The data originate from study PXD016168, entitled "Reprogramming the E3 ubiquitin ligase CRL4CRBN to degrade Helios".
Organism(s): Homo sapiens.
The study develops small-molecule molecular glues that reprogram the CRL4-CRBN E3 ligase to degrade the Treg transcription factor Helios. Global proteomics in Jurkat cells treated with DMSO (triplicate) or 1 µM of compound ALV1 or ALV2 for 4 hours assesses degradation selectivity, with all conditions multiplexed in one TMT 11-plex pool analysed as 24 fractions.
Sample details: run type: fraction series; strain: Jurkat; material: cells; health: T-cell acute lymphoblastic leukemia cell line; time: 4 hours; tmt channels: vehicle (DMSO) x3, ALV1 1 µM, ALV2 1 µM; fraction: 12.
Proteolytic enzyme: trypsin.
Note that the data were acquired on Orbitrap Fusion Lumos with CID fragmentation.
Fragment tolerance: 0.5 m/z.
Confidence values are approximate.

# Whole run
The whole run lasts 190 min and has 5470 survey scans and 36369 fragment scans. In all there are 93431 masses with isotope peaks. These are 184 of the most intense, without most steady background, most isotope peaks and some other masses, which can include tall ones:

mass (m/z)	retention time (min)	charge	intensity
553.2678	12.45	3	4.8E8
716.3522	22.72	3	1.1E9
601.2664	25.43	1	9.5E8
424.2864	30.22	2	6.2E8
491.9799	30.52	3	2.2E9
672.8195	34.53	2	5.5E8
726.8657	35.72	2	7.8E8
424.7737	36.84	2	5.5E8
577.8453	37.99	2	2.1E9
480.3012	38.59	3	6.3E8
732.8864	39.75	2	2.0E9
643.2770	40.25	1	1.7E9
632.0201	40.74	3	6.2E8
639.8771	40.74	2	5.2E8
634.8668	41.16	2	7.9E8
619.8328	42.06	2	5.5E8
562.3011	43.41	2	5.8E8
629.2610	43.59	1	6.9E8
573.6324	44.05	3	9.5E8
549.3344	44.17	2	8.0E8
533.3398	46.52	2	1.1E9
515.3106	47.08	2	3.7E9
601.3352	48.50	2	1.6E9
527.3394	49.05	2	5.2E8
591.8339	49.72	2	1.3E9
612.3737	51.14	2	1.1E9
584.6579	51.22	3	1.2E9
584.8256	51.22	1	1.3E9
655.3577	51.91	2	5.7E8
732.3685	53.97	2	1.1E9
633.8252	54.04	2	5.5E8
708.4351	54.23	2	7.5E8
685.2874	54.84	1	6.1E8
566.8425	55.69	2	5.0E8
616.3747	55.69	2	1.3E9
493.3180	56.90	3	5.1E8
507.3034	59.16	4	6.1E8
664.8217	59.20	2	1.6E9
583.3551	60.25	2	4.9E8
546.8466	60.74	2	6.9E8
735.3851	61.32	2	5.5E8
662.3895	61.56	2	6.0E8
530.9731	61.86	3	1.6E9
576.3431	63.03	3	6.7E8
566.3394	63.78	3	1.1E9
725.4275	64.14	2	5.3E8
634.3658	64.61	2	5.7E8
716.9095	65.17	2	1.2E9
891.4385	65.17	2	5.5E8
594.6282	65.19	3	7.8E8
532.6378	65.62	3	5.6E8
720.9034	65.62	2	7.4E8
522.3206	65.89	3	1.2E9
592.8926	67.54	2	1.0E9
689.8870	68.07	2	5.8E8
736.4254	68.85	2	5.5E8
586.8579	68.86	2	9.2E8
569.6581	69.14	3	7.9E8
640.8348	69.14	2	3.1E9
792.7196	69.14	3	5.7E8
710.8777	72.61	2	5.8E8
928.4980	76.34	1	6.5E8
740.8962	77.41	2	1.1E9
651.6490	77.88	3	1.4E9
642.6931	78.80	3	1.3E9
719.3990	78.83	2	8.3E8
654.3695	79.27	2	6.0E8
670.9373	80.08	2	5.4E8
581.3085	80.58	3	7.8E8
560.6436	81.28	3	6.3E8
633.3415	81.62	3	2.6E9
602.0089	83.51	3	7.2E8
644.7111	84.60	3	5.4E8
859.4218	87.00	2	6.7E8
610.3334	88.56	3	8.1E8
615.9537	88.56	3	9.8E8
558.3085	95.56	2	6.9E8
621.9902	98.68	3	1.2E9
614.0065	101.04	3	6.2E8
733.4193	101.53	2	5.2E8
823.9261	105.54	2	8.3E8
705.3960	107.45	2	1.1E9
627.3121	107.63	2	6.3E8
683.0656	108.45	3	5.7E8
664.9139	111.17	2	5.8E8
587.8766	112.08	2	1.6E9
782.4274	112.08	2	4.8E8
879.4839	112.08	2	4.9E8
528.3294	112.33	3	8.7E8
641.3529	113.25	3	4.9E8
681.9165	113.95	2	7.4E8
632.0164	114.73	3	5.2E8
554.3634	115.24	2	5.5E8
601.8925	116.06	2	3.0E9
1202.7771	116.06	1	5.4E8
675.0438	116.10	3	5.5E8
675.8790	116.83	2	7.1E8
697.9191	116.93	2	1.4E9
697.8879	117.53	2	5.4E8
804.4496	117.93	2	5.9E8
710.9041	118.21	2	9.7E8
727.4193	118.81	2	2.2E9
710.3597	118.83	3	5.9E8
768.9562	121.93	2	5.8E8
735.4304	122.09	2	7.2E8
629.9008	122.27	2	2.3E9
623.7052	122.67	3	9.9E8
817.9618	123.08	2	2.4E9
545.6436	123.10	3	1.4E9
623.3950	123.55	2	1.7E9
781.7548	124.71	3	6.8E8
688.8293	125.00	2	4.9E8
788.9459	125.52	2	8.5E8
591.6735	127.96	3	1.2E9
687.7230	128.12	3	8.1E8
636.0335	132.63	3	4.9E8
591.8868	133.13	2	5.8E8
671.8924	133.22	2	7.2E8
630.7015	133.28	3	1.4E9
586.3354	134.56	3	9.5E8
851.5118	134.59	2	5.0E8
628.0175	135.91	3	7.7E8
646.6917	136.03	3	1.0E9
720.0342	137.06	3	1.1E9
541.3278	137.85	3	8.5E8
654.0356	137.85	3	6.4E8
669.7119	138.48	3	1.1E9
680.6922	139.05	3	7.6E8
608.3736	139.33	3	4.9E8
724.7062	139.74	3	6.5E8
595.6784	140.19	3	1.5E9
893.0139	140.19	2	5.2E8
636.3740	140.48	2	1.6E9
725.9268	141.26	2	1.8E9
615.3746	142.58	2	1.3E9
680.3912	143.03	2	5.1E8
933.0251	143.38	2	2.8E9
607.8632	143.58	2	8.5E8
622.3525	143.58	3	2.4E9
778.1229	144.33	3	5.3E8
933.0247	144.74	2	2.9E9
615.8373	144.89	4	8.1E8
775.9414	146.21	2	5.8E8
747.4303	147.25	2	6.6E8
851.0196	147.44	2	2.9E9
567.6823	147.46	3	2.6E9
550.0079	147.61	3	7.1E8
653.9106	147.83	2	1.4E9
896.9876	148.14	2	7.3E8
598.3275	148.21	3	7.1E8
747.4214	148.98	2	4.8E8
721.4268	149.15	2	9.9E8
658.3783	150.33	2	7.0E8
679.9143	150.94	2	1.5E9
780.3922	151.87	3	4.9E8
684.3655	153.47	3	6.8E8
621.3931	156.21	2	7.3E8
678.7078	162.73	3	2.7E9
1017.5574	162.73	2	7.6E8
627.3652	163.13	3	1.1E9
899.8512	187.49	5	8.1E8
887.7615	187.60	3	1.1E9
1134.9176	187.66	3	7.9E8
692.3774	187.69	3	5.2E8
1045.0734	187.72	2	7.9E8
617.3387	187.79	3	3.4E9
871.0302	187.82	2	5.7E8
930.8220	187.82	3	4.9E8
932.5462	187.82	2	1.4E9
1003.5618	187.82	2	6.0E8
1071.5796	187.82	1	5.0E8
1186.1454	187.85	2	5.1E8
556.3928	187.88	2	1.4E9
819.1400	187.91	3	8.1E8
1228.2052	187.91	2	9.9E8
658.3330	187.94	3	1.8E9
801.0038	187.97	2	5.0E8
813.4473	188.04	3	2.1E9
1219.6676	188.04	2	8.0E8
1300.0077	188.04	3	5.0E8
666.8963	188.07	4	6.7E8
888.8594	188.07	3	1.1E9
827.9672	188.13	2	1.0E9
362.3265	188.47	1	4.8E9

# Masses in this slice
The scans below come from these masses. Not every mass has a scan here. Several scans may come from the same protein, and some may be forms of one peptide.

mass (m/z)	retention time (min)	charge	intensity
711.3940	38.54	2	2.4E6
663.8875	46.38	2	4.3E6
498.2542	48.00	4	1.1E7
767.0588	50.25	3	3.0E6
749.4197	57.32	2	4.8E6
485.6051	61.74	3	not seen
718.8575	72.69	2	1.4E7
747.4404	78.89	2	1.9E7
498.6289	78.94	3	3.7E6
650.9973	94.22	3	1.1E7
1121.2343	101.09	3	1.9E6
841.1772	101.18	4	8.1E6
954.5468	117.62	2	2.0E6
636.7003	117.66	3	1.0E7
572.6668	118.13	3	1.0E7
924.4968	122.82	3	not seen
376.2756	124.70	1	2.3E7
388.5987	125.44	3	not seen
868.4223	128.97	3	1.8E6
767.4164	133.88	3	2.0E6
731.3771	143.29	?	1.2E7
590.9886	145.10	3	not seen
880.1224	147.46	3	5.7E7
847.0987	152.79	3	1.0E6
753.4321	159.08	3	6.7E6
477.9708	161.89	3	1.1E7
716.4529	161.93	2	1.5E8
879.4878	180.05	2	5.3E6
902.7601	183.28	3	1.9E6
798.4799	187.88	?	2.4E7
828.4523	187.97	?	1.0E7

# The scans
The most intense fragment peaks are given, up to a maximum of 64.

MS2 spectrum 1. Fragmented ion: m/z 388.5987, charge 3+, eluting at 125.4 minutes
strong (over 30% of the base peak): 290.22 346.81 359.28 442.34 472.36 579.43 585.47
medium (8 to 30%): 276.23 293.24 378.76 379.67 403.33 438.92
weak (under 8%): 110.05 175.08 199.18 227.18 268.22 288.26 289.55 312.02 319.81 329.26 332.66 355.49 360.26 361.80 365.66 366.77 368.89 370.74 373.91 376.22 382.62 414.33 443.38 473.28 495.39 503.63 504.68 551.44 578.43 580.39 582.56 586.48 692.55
Candidate: [TMT6plex]-VLHLLALR
Chance of being right: 0.99
From: RNA polymerase II elongation factor ELL (ELL, P55199)
What each peak is:
- y1, 175.08
- y2, 288.26
- b3^2+, 290.22
- y5^2+, 293.24
- b1, 329.26
- b4^2+, 346.81
- y3, 359.28
- y3 M+1, 360.26
- y6^2+, 361.80
- b5^2+, 403.33
- b6^2+, 438.92
- b2, 442.34
- b2 M+1, 443.38
- y4, 472.36
- y4 M+1, 473.28
- a3, 551.44
- b3, 579.43
- b3 M+1, 580.39
- y5, 585.47
- y5 M+1, 586.48
- b4, 692.55

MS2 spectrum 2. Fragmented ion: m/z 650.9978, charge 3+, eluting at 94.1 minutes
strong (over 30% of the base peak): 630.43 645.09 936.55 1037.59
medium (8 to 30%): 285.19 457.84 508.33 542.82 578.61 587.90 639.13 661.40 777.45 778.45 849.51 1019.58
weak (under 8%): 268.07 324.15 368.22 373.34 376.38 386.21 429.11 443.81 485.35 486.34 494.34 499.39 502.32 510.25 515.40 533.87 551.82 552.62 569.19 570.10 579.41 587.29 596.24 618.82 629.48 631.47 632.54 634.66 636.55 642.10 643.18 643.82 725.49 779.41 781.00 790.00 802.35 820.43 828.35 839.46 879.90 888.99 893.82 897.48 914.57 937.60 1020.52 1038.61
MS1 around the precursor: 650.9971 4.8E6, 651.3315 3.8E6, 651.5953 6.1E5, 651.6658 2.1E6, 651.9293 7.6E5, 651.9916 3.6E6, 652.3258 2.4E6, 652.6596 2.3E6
Candidate: [TMT6plex]-EGVDFHTSAEFEVVR
Chance of being right: 0.99
From: Beta-centractin (ACTR1B, P42025)
What each peak is:
- y3, 373.34
- b6^2+, 457.84
- y4-NH3, 485.35
- y4, 502.32
- b7^2+, 508.33
- b3, 515.40
- b8-H2O^2+, 542.82
- b8^2+, 551.82
- y10^2+, 587.90
- b4, 630.43
- prec-H2O^3+, 645.09
- y11^2+, 661.40
- b11^2+, 725.49
- b5, 777.45
- y6, 778.45
- y6 M+1, 779.41
- b12^2+, 790.00
- b13^2+, 839.46
- y7, 849.51
- b14^2+, 888.99
- b6, 914.57
- y8, 936.55
- y8 M+1, 937.60
- y9-H2O, 1019.58
- y9, 1037.59
- y9 M+1, 1038.61

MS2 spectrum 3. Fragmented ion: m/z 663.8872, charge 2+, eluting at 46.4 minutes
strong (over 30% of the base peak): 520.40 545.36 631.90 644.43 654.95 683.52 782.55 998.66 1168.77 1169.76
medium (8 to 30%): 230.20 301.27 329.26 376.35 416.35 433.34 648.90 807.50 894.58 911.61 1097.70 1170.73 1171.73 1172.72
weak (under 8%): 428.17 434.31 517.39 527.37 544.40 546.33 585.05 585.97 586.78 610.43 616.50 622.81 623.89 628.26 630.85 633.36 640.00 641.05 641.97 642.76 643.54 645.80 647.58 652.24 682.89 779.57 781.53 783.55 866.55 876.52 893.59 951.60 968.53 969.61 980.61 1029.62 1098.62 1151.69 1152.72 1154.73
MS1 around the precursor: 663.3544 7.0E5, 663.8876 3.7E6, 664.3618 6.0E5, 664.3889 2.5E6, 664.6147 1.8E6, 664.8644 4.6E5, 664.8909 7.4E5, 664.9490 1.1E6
Candidate: [TMT6plex]-VSEVYSGK[TMT6plex]
Chance of being right: 0.99
From: M-phase phosphoprotein 9 (MPHOSPH9, Q99550)
What each peak is:
- a1, 301.27
- b1, 329.26
- y1, 376.35
- b2, 416.35
- y2, 433.34
- y2 M+1, 434.31
- a3, 517.39
- y3, 520.40
- b3-H2O, 527.37
- b3, 545.36
- b3 M+1, 546.33
- a4, 616.50
- b4, 644.43
- prec-H2O^2+, 654.95
- y4, 683.52
- a5, 779.57
- y5, 782.55
- y5 M+1, 783.55
- b5, 807.50
- b6-H2O, 876.52
- y6-H2O, 893.59
- b6, 894.58
- y6, 911.61
- b7, 951.60
- y7-H2O, 980.61
- y7, 998.66

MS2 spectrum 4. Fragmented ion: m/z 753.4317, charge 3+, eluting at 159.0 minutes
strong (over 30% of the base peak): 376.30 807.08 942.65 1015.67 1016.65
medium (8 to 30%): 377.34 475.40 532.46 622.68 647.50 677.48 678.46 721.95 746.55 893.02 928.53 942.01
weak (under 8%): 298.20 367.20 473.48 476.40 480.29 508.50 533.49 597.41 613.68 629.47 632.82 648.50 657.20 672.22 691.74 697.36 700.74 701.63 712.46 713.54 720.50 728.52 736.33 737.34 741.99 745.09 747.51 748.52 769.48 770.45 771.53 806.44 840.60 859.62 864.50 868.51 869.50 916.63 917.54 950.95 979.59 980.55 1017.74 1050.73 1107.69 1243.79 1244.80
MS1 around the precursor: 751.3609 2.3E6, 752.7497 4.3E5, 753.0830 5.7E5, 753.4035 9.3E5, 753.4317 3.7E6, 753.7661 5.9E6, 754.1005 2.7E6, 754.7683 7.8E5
Candidate: [TMT6plex]-GQYVAPAVPAESLVDGVK[TMT6plex]
Chance of being right: 0.99
From: M-phase phosphoprotein 9 (MPHOSPH9, Q99550)
What each peak is:
- y1, 376.30
- y1 M+1, 377.34
- y2, 475.40
- y2 M+1, 476.40
- y3, 532.46
- y3 M+1, 533.49
- y10^2+, 622.68
- y4-H2O, 629.47
- y4, 647.50
- y4 M+1, 648.50
- y11^2+, 672.22
- b4, 677.48
- b4 M+1, 678.46
- a5, 720.50
- y5-H2O, 728.52
- y5, 746.55
- y5 M+1, 747.51
- y6, 859.62
- b7, 916.63
- b17^2+, 942.01
- b8, 1015.67
- y10, 1243.79

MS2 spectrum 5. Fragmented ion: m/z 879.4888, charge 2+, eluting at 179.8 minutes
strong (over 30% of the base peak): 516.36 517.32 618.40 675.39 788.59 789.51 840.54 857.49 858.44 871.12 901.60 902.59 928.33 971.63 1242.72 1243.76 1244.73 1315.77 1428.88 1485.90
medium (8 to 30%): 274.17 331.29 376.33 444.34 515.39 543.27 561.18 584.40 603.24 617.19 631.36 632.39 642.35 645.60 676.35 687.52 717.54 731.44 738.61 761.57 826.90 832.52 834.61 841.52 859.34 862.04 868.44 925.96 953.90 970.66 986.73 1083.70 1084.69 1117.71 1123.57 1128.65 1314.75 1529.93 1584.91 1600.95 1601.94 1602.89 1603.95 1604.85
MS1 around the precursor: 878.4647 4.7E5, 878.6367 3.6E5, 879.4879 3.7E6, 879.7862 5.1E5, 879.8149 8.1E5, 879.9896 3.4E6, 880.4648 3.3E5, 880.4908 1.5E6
Candidate: [TMT6plex]-TIAC[Carbamidomethyl]LLPEDLEVR
Chance of being right: 0.99
From: Zinc finger protein Rlf (RLF, Q13129)
What each peak is:
- y2, 274.17
- b1, 331.29
- b2, 444.34
- b3, 515.39
- y4, 516.36
- y4 M+1, 517.32
- y5, 631.36
- b4, 675.39
- b5, 788.59
- b5 M+1, 789.51
- y7, 857.49
- b6, 901.60
- y8, 970.66
- y9, 1083.70
- b9, 1242.72
- y10, 1243.76
- y10 M+1, 1244.73
- y11, 1314.75

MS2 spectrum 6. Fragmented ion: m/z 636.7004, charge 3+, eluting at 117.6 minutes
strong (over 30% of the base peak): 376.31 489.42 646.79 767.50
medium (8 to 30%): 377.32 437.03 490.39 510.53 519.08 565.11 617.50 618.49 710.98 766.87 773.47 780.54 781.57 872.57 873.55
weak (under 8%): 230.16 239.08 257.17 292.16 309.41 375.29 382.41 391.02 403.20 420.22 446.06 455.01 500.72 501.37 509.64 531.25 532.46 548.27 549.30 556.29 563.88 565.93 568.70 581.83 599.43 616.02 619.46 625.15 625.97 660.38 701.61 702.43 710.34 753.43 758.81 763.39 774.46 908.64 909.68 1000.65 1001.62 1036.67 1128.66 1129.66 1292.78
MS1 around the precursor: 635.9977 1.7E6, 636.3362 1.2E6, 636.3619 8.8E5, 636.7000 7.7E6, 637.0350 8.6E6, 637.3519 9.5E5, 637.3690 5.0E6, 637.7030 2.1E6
Candidate: [TMT6plex]-VSDELVQQYQIK[TMT6plex]
Chance of being right: 0.99
From: Mediator of RNA polymerase II transcription subunit 13 (MED13, Q9UHV7)
What each peak is:
- y3^2+, 309.41
- y1, 376.31
- y1 M+1, 377.32
- y4^2+, 391.02
- b6^2+, 437.03
- y5^2+, 455.01
- y2, 489.42
- y2 M+1, 490.39
- y6-NH3^2+, 510.53
- y6^2+, 519.08
- b8^2+, 565.11
- y3-H2O, 599.43
- y3, 617.50
- y3 M+1, 618.49
- y8^2+, 625.15
- b9^2+, 646.79
- b4, 660.38
- b10-H2O^2+, 701.61
- b10^2+, 710.34
- b11^2+, 766.87
- b5, 773.47
- b5 M+1, 774.46
- y4, 780.54
- b6, 872.57
- y5, 908.64
- b7, 1000.65
- y6, 1036.67
- b8, 1128.66

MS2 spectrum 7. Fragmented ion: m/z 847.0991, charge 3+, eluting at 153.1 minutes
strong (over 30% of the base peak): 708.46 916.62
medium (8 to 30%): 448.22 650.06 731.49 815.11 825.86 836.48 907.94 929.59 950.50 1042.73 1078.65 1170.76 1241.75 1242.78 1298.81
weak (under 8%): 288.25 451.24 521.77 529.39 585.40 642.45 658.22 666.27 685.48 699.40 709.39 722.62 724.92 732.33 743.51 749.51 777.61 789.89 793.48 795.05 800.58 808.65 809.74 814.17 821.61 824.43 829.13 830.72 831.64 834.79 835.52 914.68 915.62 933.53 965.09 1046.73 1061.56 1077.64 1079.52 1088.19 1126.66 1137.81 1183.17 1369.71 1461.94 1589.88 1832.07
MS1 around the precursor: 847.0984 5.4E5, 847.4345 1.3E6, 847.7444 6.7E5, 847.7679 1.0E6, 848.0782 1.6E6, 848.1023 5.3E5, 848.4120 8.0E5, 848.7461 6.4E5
Candidate: [TMT6plex]-VAEITGEIQQYQNQPYC[Carbamidomethyl]LR
Chance of being right: 0.99
From: Son of sevenless homolog 1 (SOS1, Q07889) (or a close relative)
What each peak is:
- y2, 288.25
- y3, 448.22
- b3, 529.39
- b4, 642.45
- b10^2+, 650.06
- y10^2+, 685.48
- y5, 708.46
- y5 M+1, 709.39
- b11-H2O^2+, 722.62
- b11^2+, 731.49
- b5, 743.51
- y11^2+, 749.51
- b6, 800.58
- y6, 836.48
- b14-H2O^2+ or b14-NH3^2+, 907.94
- b14^2+, 916.62
- b7, 929.59
- y7-NH3, 933.53
- y7, 950.50
- b15^2+, 965.09
- b8, 1042.73
- b16^2+, 1046.73
- y8, 1078.65
- y8 M+1, 1079.52
- b17^2+, 1126.66
- b9, 1170.76
- b18^2+, 1183.17
- y9, 1241.75
- y9 M+1, 1242.78
- b10, 1298.81
- y10, 1369.71
- b11, 1461.94
- b12, 1589.88
- b14, 1832.07

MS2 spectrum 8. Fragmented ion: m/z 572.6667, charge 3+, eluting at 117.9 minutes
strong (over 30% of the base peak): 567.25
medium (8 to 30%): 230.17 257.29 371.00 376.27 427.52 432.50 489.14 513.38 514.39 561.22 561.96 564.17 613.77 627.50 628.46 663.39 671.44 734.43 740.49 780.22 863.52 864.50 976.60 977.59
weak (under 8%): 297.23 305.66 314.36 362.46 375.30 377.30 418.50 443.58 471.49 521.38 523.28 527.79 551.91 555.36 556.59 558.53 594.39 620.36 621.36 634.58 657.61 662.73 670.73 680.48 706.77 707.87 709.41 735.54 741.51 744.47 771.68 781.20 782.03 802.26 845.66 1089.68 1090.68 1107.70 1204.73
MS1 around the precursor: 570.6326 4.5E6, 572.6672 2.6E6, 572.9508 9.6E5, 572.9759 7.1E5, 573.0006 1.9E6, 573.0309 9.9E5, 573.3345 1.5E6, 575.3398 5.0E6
Candidate: [TMT6plex]-FGSVNELLNHK[TMT6plex]
Chance of being right: 0.99
From: Zinc finger protein Rlf (RLF, Q13129)
What each peak is:
- y2^2+, 257.29
- y3^2+, 314.36
- y4^2+, 371.00
- y1, 376.27
- y5^2+, 427.52
- b6^2+, 432.50
- b7^2+, 489.14
- y2, 513.38
- b3, 521.38
- b4, 620.36
- y3, 627.50
- y3 M+1, 628.46
- b5, 734.43
- b5 M+1, 735.54
- y4, 740.49
- b6, 863.52
- b7, 976.60
- b8, 1089.68

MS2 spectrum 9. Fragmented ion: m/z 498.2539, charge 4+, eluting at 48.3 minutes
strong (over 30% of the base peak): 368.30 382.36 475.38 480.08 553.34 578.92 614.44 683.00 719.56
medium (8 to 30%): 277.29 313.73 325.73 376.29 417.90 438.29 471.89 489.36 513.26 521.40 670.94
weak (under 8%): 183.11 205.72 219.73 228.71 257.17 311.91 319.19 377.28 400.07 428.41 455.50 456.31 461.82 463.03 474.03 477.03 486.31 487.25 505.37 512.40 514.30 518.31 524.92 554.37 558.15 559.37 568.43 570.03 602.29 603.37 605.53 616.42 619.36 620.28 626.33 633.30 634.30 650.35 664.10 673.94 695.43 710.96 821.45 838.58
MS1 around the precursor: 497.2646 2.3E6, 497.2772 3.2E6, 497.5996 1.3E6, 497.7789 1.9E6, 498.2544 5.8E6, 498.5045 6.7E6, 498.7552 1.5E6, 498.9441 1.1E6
Candidate: [TMT6plex]-AHDPLADVSNDLGHSGR
Chance of being right: 0.99
From: RNA polymerase II elongation factor ELL (ELL, P55199)
What each peak is:
- b3^2+, 277.29
- y6^2+, 313.73
- y3, 319.19
- b4^2+, 325.73
- b5^2+, 382.36
- b6^2+, 417.90
- y8^2+, 428.41
- b2, 438.29
- y4, 456.31
- y9^2+, 471.89
- b7^2+, 475.38
- y14^3+, 480.08
- y5, 513.26
- y5 M+1, 514.30
- y10^2+, 521.40
- b3, 553.34
- b3 M+1, 554.37
- y11^2+, 578.92
- y12^2+, 614.44
- y6, 626.33
- b4, 650.35
- y13^2+, 670.94
- b11^2+, 683.00
- y14^2+, 719.56

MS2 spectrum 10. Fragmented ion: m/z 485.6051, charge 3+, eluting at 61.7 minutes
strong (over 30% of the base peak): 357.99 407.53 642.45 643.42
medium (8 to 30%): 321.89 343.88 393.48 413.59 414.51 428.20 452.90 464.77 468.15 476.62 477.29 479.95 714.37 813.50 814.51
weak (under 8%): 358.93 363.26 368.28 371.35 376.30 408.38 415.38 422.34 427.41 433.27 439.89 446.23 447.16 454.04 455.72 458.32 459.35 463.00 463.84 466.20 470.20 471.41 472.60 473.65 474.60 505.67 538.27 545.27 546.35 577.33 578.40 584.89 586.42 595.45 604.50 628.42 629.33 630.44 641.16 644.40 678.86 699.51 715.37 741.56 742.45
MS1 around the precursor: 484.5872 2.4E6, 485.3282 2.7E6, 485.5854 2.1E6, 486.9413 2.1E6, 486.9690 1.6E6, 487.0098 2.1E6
Candidate: [TMT6plex]-SEMHVPSVALR
Chance of being right: 0.99
From: Phosphatidylinositol 4,5-bisphosphate 3-kinase catalytic subunit delta isoform (PIK3CD, O00329)
What each peak is:
- y6^2+, 321.89
- b4^2+, 357.99
- b5^2+, 407.53
- b2-H2O, 428.20
- b2, 446.23
- y4, 458.32
- prec-H2O^3+, 479.95
- b3, 577.33
- y6, 642.45
- b4, 714.37
- y7, 741.56
- b5, 813.50

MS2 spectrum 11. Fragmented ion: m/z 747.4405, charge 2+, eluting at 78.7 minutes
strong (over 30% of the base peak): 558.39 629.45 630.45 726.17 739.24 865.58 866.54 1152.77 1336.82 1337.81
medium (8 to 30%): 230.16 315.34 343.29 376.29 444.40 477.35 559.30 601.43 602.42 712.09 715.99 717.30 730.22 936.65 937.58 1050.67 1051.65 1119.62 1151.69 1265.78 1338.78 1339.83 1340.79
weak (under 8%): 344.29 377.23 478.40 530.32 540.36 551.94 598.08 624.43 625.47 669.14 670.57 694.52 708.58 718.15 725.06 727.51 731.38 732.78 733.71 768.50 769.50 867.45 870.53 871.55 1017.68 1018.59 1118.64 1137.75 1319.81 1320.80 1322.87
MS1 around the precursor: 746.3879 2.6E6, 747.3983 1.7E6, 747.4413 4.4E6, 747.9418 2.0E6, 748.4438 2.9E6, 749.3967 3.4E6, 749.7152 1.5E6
Candidate: [TMT6plex]-LTNAPGSFTK[TMT6plex]
Chance of being right: 0.99
From: Breast cancer type 1 susceptibility protein (BRCA1, P38398)
What each peak is:
- a1, 315.34
- b1, 343.29
- y1, 376.29
- y1 M+1, 377.23
- b2, 444.40
- y2, 477.35
- a3, 530.32
- b3-H2O, 540.36
- b3, 558.39
- a4, 601.43
- y3, 624.43
- b4, 629.45
- y4-NH3, 694.52
- b5-H2O, 708.58
- y5, 768.50
- y6, 865.58
- b7, 870.53
- y7, 936.65
- b8, 1017.68
- y8, 1050.67
- b9, 1118.64
- y9, 1151.69

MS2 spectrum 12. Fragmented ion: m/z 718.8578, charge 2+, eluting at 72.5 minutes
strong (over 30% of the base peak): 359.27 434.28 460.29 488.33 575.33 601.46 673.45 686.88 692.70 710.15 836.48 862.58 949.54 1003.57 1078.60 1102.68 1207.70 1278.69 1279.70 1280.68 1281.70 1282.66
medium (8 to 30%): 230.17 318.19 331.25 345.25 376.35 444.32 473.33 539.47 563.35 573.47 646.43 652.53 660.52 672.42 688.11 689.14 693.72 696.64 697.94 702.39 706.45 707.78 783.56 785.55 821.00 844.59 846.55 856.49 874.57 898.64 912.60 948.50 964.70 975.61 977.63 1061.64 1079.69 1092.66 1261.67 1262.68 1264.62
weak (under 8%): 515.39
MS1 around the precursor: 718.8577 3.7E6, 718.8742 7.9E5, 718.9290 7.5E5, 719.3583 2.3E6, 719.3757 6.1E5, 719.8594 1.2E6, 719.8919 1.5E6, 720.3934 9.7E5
Candidate: [TMT6plex]-EEILC[Carbamidomethyl]EVC[Carbamidomethyl]R
Chance of being right: 0.99
From: Transcription factor IIIA (GTF3A, Q92664)
What each peak is:
- y2-NH3, 318.19
- a1, 331.25
- b1, 359.27
- y3, 434.28
- a2, 460.29
- b2, 488.33
- y4, 563.35
- a3, 573.47
- b3, 601.46
- prec-H2O^2+, 710.15
- y6, 836.48
- a5, 846.55
- b5-H2O, 856.49
- b5, 874.57
- y7, 949.54
- a6, 975.61
- b6, 1003.57
- y8, 1078.60
- y8 M+1, 1079.69
- b7, 1102.68
- b8, 1262.68

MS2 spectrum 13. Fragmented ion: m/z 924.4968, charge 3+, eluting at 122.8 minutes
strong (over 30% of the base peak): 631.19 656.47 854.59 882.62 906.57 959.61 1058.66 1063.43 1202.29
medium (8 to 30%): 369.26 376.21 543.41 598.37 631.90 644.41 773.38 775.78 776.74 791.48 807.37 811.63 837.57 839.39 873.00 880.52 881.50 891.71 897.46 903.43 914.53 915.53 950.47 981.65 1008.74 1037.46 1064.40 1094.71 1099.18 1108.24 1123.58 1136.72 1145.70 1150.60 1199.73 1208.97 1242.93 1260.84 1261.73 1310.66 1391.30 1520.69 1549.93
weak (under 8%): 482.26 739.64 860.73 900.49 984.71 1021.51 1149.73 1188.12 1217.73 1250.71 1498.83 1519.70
Candidate: [TMT6plex]-EALLPTPGPPASTDTLSSSTHLPPR
Chance of being right: 0.99
From: RNA polymerase II elongation factor ELL (ELL, P55199)
What each peak is:
- y3, 369.26
- y4, 482.26
- b3, 543.41
- y11^2+, 598.37
- b4, 656.47
- y7, 807.37
- b15^2+, 839.39
- b6, 854.59
- y17^2+, 882.62
- y19^2+, 959.61
- y9, 981.65
- b8, 1008.74
- y21^2+, 1058.66
- y10, 1094.71
- b21-H2O^2+, 1136.72
- b21^2+, 1145.70
- b22^2+, 1202.29
- b23^2+, 1250.71
- y12, 1310.66
- y14, 1498.83

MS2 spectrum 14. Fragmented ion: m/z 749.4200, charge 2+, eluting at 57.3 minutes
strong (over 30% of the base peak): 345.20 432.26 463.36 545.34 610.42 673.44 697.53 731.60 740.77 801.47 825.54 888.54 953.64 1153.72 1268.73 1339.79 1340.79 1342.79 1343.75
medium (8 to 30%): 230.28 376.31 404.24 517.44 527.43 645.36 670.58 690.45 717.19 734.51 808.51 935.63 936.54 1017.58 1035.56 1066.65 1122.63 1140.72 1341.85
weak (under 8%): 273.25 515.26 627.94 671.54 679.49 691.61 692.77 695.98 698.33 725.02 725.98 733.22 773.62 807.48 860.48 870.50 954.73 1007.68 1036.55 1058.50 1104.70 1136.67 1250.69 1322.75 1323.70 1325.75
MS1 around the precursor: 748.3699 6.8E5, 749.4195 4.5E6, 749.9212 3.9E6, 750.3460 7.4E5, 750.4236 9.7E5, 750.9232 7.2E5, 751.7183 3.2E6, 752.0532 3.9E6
Candidate: [TMT6plex]-DSIQQSFSK[TMT6plex]
Chance of being right: 0.99
From: Serologically defined colon cancer antigen 8 (SDCCAG8, Q86SQ7)
What each peak is:
- b1, 345.20
- y1, 376.31
- a2, 404.24
- b2, 432.26
- y2, 463.36
- a3, 517.44
- b3-H2O, 527.43
- b3, 545.34
- y3, 610.42
- a4, 645.36
- b4, 673.44
- y4-H2O, 679.49
- y4, 697.53
- y4 M+1, 698.33
- prec-H2O^2+, 740.77
- b5, 801.47
- y5-H2O, 807.48
- y5-NH3, 808.51
- y5, 825.54
- a6, 860.48
- b6-H2O, 870.50
- b6, 888.54
- y6-H2O, 935.63
- y6-NH3, 936.54
- y6, 953.64
- y6 M+1, 954.73
- a7, 1007.68
- b7-H2O, 1017.58
- b7, 1035.56
- b7 M+1, 1036.55
- y7, 1066.65
- b8-H2O, 1104.70
- b8, 1122.63
- y8-NH3, 1136.67
- y8, 1153.72

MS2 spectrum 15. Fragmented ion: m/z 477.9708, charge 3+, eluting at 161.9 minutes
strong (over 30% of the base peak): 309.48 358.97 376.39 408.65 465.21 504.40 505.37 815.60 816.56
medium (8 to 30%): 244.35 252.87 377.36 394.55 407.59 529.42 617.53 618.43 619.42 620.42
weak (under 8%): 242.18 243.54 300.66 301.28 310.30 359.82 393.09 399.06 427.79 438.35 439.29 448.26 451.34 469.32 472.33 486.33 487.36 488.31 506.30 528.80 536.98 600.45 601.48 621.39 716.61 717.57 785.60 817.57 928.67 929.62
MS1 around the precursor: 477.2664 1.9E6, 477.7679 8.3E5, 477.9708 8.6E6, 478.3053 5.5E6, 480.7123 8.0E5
Candidate: [TMT6plex]-ELFPVLQK[TMT6plex]
Chance of being right: 0.99
From: Integrator complex assembly factor BRAT1 (BRAT1, Q6PJG6)
What each peak is:
- y2^2+, 252.87
- y3^2+, 309.48
- y4^2+ or b4^2+, 358.97
- y1, 376.39
- y1 M+1, 377.36
- y5^2+, 407.59
- b5^2+, 408.65
- b6^2+, 465.21
- y2-NH3, 487.36
- y2-NH3 M+1, 488.31
- y2, 504.40
- y3-NH3, 600.45
- y3-NH3 M+1, 601.48
- y3, 617.53
- b3, 619.42
- b5, 815.60
- b6, 928.67

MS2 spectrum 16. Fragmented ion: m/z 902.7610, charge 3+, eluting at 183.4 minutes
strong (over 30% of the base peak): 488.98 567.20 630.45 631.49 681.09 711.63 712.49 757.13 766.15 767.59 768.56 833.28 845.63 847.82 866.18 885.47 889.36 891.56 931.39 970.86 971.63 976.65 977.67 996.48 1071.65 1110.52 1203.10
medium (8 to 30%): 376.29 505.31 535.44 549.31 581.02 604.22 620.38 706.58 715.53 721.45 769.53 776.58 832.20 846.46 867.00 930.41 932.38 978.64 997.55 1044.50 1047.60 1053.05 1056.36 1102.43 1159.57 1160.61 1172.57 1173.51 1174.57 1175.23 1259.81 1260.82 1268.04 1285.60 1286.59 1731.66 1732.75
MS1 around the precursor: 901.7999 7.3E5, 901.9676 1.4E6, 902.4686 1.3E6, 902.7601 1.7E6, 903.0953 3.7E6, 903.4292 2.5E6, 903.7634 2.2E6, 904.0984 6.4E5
Candidate: [Acetyl]-MGEEDYYLELC[Carbamidomethyl]ERPVQFEK[TMT6plex]
Chance of being right: 0.99
From: Regulator of MON1-CCZ1 complex (RMC1, Q96DM3)
What each peak is:
- y1, 376.29
- y6^2+ or b4, 488.98
- y2, 505.31
- y7^2+, 567.20
- b5, 604.22
- y9^2+, 711.63
- b13^2+, 866.18
- y12^2+, 889.36
- b7, 930.41
- y13^2+, 970.86
- y6, 976.65
- b9, 1172.57
- b10, 1285.60

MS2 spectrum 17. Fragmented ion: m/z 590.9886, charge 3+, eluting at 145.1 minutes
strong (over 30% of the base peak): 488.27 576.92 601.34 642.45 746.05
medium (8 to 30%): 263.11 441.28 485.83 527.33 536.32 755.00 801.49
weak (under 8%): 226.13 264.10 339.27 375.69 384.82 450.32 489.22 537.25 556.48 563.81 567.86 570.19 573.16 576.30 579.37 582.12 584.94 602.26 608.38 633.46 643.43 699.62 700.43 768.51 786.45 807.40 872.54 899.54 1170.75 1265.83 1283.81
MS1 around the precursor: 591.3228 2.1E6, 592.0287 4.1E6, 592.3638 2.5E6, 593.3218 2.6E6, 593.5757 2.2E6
Candidate: [TMT6plex]-EAPATSIATVLPQPM[Oxidation]
Chance of being right: 0.99
From: Protein NEDD1 (NEDD1, Q8NHV4)
What each peak is:
- y2, 263.11
- b7-H2O^2+, 441.28
- b7^2+, 450.32
- b8^2+, 485.83
- y4, 488.27
- y4 M+1, 489.22
- b3, 527.33
- b9^2+, 536.32
- b10-H2O^2+, 576.92
- y5, 601.34
- y5 M+1, 602.26
- b11-H2O^2+, 633.46
- b11^2+, 642.45
- y6, 700.43
- b13-H2O^2+, 746.05
- b13^2+, 755.00
- b6-H2O, 768.51
- b6, 786.45
- y7, 801.49
- y8, 872.54
- b7, 899.54
- b10, 1170.75
- b11-H2O, 1265.83
- b11, 1283.81

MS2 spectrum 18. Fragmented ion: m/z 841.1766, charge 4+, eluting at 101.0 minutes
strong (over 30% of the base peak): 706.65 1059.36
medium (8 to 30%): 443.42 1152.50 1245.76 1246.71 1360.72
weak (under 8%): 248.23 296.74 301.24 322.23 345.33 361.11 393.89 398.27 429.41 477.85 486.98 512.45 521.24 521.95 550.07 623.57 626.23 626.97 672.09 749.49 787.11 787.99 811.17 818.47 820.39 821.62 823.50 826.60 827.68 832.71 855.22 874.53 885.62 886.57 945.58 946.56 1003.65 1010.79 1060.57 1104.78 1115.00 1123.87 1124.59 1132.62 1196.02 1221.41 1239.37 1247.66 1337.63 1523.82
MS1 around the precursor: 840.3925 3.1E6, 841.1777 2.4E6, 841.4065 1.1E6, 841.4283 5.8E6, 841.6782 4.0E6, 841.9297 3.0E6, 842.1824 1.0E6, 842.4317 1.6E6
Candidate: [TMT6plex]-APPPPPVSSGEPPTLGENPDGLSQEQLEHR
Chance of being right: 0.90
From: B-cell CLL/lymphoma 9 protein (BCL9, O00512)
What each peak is:
- b5^2+, 345.33
- b6^2+, 393.89
- b7^2+, 443.42
- b8^2+, 486.98
- b11^2+, 623.57
- y19^3+, 706.65
- b15-H2O^2+, 818.47
- y15^2+, 855.22
- b7, 885.62
- b7 M+1, 886.57
- y18^2+, 1010.79
- y19^2+, 1059.36
- y20^2+, 1123.87
- y21^2+, 1152.50
- y22^2+, 1196.02
- y23^2+, 1239.37
- b11, 1245.76
- b11 M+1, 1246.71
- y25^2+, 1337.63

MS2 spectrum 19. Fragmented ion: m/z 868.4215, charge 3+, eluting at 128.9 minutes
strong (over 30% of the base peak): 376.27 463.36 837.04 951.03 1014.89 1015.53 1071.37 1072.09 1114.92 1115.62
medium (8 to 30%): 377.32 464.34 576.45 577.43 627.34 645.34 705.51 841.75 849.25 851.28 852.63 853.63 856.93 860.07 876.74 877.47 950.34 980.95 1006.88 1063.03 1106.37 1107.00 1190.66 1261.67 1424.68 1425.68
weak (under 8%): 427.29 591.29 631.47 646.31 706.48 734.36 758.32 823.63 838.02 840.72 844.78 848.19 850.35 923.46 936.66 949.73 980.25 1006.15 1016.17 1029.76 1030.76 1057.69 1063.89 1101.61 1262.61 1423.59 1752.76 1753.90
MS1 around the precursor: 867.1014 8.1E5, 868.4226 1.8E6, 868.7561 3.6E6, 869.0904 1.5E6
Candidate: none found

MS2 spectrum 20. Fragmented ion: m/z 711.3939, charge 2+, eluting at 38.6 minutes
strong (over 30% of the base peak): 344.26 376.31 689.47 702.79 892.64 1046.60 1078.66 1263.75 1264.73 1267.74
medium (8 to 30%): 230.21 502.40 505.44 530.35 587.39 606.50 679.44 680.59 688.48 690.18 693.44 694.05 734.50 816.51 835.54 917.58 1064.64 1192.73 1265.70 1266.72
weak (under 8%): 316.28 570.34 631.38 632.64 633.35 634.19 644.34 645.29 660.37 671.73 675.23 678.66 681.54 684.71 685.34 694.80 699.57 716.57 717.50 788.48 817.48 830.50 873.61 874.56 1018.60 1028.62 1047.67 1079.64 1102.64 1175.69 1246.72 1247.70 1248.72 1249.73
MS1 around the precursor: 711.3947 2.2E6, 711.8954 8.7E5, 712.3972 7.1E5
Candidate: [TMT6plex]-NWGTQTEK[TMT6plex]
Chance of being right: 0.99
From: M-phase phosphoprotein 9 (MPHOSPH9, Q99550)
What each peak is:
- a1, 316.28
- b1, 344.26
- y1, 376.31
- a2, 502.40
- y2, 505.44
- b2, 530.35
- b3-NH3, 570.34
- b3, 587.39
- y3, 606.50
- b4, 688.48
- prec-H2O^2+, 702.79
- y4-H2O, 716.57
- y4, 734.50
- a5, 788.48
- b5, 816.51
- y5, 835.54
- y6-H2O, 874.56
- y6, 892.64
- b6, 917.58
- a7, 1018.60
- b7-H2O, 1028.62
- b7, 1046.60
- b7 M+1, 1047.67
- y7, 1078.66
- y7 M+1, 1079.64

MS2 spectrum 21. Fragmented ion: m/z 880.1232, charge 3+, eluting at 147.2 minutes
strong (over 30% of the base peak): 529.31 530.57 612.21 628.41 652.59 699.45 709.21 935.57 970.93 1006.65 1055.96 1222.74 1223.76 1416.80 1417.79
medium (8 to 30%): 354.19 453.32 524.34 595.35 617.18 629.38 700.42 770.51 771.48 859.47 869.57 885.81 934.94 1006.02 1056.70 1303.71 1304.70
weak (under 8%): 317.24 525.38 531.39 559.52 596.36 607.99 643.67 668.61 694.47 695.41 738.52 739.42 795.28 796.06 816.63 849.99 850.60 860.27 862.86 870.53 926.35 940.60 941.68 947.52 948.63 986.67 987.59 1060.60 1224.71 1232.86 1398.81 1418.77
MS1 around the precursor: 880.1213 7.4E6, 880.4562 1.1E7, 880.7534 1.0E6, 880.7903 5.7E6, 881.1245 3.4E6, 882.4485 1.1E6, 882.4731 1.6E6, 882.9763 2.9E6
Candidate: [TMT6plex]-VESTADDLGDALPGGAAVAAVPDAAR
Chance of being right: 0.90
From: Ribosomal oxygenase 1 (RIOX1, Q9H6W3)
What each peak is:
- y3, 317.24
- y5, 529.31
- y14^2+, 612.21
- y6, 628.41
- y6 M+1, 629.38
- b11^2+, 652.59
- y15^2+, 668.61
- y7, 699.45
- y7 M+1, 700.42
- y8, 770.51
- y8 M+1, 771.48
- b16^2+, 849.99
- y9, 869.57
- y9 M+1, 870.53
- b17^2+, 885.81
- b18^2+, 934.94
- y10, 940.60
- b7, 947.52
- b7 M+1, 948.63
- b19^2+, 970.93
- b20^2+, 1006.02
- b21^2+, 1055.96
- b8, 1060.60
- y14, 1222.74
- b25-H2O^2+, 1223.76
- b11, 1303.71
- b11 M+1, 1304.70
- b12-H2O, 1398.81
- b12, 1416.80
- b12 M+1, 1417.79

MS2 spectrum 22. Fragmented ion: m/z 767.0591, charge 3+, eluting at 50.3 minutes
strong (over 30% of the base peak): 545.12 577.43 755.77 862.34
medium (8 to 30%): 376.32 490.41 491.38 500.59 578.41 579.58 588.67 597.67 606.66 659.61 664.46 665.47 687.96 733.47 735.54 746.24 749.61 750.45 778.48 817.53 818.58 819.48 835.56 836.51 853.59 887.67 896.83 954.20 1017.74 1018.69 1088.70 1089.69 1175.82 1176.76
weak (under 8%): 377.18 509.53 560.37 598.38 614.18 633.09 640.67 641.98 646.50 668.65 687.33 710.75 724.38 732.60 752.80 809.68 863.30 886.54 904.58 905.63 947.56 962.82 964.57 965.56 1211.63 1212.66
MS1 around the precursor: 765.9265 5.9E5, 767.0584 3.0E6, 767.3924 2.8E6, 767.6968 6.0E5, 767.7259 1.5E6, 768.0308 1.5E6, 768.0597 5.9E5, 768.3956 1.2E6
Candidate: [TMT6plex]-LQTSSASLASC[Carbamidomethyl]EGNSSNK[TMT6plex]
Chance of being right: 0.99
From: M-phase phosphoprotein 9 (MPHOSPH9, Q99550)
What each peak is:
- y1, 376.32
- y2, 490.41
- b9^2+, 545.12
- y3-NH3, 560.37
- y3, 577.43
- y3 M+1, 578.41
- b10^2+, 588.67
- y9^2+, 606.66
- y10^2+, 641.98
- y4-H2O, 646.50
- b11-H2O^2+ or b4, 659.61
- y4, 664.46
- y4 M+1, 665.47
- b11^2+, 668.65
- y5, 778.48
- b6, 817.53
- b14^2+ or y6-NH3, 818.58
- y6, 835.56
- y6 M+1, 836.51
- b15^2+, 862.34
- b7-H2O, 886.54
- b7, 904.58
- y7-NH3, 947.56
- y7, 964.57
- b8, 1017.74
- b9, 1088.70
- b10, 1175.82
- y9, 1211.63
- y9 M+1, 1212.66

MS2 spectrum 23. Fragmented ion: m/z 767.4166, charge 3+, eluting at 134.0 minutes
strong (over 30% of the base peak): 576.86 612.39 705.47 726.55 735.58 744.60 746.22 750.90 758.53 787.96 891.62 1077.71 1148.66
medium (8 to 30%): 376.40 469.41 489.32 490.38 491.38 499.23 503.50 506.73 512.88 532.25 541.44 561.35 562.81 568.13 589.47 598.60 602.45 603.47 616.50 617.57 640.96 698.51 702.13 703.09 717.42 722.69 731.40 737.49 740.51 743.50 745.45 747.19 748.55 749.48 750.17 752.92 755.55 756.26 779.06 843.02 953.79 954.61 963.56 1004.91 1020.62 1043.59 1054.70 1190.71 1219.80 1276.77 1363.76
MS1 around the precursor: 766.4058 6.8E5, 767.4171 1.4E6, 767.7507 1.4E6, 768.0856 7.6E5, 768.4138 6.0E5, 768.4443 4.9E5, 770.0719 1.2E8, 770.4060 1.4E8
Candidate: [TMT6plex]-VLFHPNSGAAGEFGALQTVR
Chance of being right: 0.99
From: Arylsulfatase G (ARSG, Q96EG1)
What each peak is:
- b6^2+, 469.41
- y4, 503.50
- b7^2+, 512.88
- b8^2+, 541.44
- b9^2+, 576.86
- b3, 589.47
- b10^2+, 612.39
- y5, 616.50
- b11^2+, 640.96
- a4, 698.51
- b12^2+, 705.47
- b4, 726.55
- y7, 744.60
- y7 M+1, 745.45
- b13^2+ or y16-H2O^2+, 779.06
- y16^2+, 787.96
- b15^2+, 843.02
- y8, 891.62
- b17-H2O^2+, 954.61
- b17^2+, 963.56
- y9, 1020.62
- b19-H2O^2+, 1054.70
- y10, 1077.71
- y11, 1148.66
- y12, 1219.80
- y13, 1276.77
- y14, 1363.76

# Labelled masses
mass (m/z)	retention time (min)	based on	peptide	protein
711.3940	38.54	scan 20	[TMT6plex]-NWGTQTEK[TMT6plex]	MPHOSPH9
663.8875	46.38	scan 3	[TMT6plex]-VSEVYSGK[TMT6plex]	MPHOSPH9
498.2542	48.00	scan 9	[TMT6plex]-AHDPLADVSNDLGHSGR	ELL
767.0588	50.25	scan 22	[TMT6plex]-LQTSSASLASC[Carbamidomethyl]EGNSSNK[TMT6plex]	MPHOSPH9
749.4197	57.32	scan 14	[TMT6plex]-DSIQQSFSK[TMT6plex]	SDCCAG8
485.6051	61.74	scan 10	[TMT6plex]-SEMHVPSVALR	PIK3CD
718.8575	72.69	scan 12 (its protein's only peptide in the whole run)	[TMT6plex]-EEILC[Carbamidomethyl]EVC[Carbamidomethyl]R	GTF3A (rests on one peptide)
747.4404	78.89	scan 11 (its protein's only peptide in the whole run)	[TMT6plex]-LTNAPGSFTK[TMT6plex]	BRCA1 (rests on one peptide)
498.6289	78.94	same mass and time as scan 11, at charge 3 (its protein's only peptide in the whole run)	[TMT6plex]-LTNAPGSFTK[TMT6plex]	BRCA1 (rests on one peptide)
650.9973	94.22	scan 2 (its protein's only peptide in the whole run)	[TMT6plex]-EGVDFHTSAEFEVVR	ACTR1B (rests on one peptide)
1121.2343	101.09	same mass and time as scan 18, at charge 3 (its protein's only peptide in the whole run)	[TMT6plex]-APPPPPVSSGEPPTLGENPDGLSQEQLEHR	BCL9 (rests on one peptide)
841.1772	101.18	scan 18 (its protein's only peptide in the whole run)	[TMT6plex]-APPPPPVSSGEPPTLGENPDGLSQEQLEHR	BCL9 (rests on one peptide)
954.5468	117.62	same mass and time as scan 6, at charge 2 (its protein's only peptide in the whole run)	[TMT6plex]-VSDELVQQYQIK[TMT6plex]	MED13 (rests on one peptide)
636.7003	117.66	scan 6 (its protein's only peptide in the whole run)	[TMT6plex]-VSDELVQQYQIK[TMT6plex]	MED13 (rests on one peptide)
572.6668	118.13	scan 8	[TMT6plex]-FGSVNELLNHK[TMT6plex]	RLF
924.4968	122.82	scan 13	[TMT6plex]-EALLPTPGPPASTDTLSSSTHLPPR	ELL
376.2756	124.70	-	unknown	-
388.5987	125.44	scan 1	[TMT6plex]-VLHLLALR	ELL
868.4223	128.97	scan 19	unknown	-
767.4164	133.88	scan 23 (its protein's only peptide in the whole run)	[TMT6plex]-VLFHPNSGAAGEFGALQTVR	ARSG (rests on one peptide)
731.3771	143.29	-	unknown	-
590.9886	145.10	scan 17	[TMT6plex]-EAPATSIATVLPQPM[Oxidation]	NEDD1
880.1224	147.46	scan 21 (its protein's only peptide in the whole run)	[TMT6plex]-VESTADDLGDALPGGAAVAAVPDAAR	RIOX1 (rests on one peptide)
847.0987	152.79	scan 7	[TMT6plex]-VAEITGEIQQYQNQPYC[Carbamidomethyl]LR	SOS1 (or a close relative)
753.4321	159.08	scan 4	[TMT6plex]-GQYVAPAVPAESLVDGVK[TMT6plex]	MPHOSPH9
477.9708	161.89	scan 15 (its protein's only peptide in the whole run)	[TMT6plex]-ELFPVLQK[TMT6plex]	BRAT1 (rests on one peptide)
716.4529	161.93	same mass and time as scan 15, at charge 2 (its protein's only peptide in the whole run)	[TMT6plex]-ELFPVLQK[TMT6plex]	BRAT1 (rests on one peptide)
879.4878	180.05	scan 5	[TMT6plex]-TIAC[Carbamidomethyl]LLPEDLEVR	RLF
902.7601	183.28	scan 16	[Acetyl]-MGEEDYYLELC[Carbamidomethyl]ERPVQFEK[TMT6plex]	RMC1
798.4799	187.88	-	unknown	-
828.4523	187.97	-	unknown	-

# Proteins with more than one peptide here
- Scans 1, 9 and 13: 3 peptides of RNA polymerase II elongation factor ELL (ELL, P55199). These scans cover residues 211-218, 363-387 and 393-409 of its 621 residues.
- Scans 3, 4, 20 and 22: 4 peptides of M-phase phosphoprotein 9 (MPHOSPH9, Q99550). These scans cover residues 128-145, 227-244, 281-288 and 910-917 of its 1183 residues.
- Scans 5 and 8: 2 peptides of Zinc finger protein Rlf (RLF, Q13129). These scans cover residues 397-409 and 753-763 of its 1914 residues.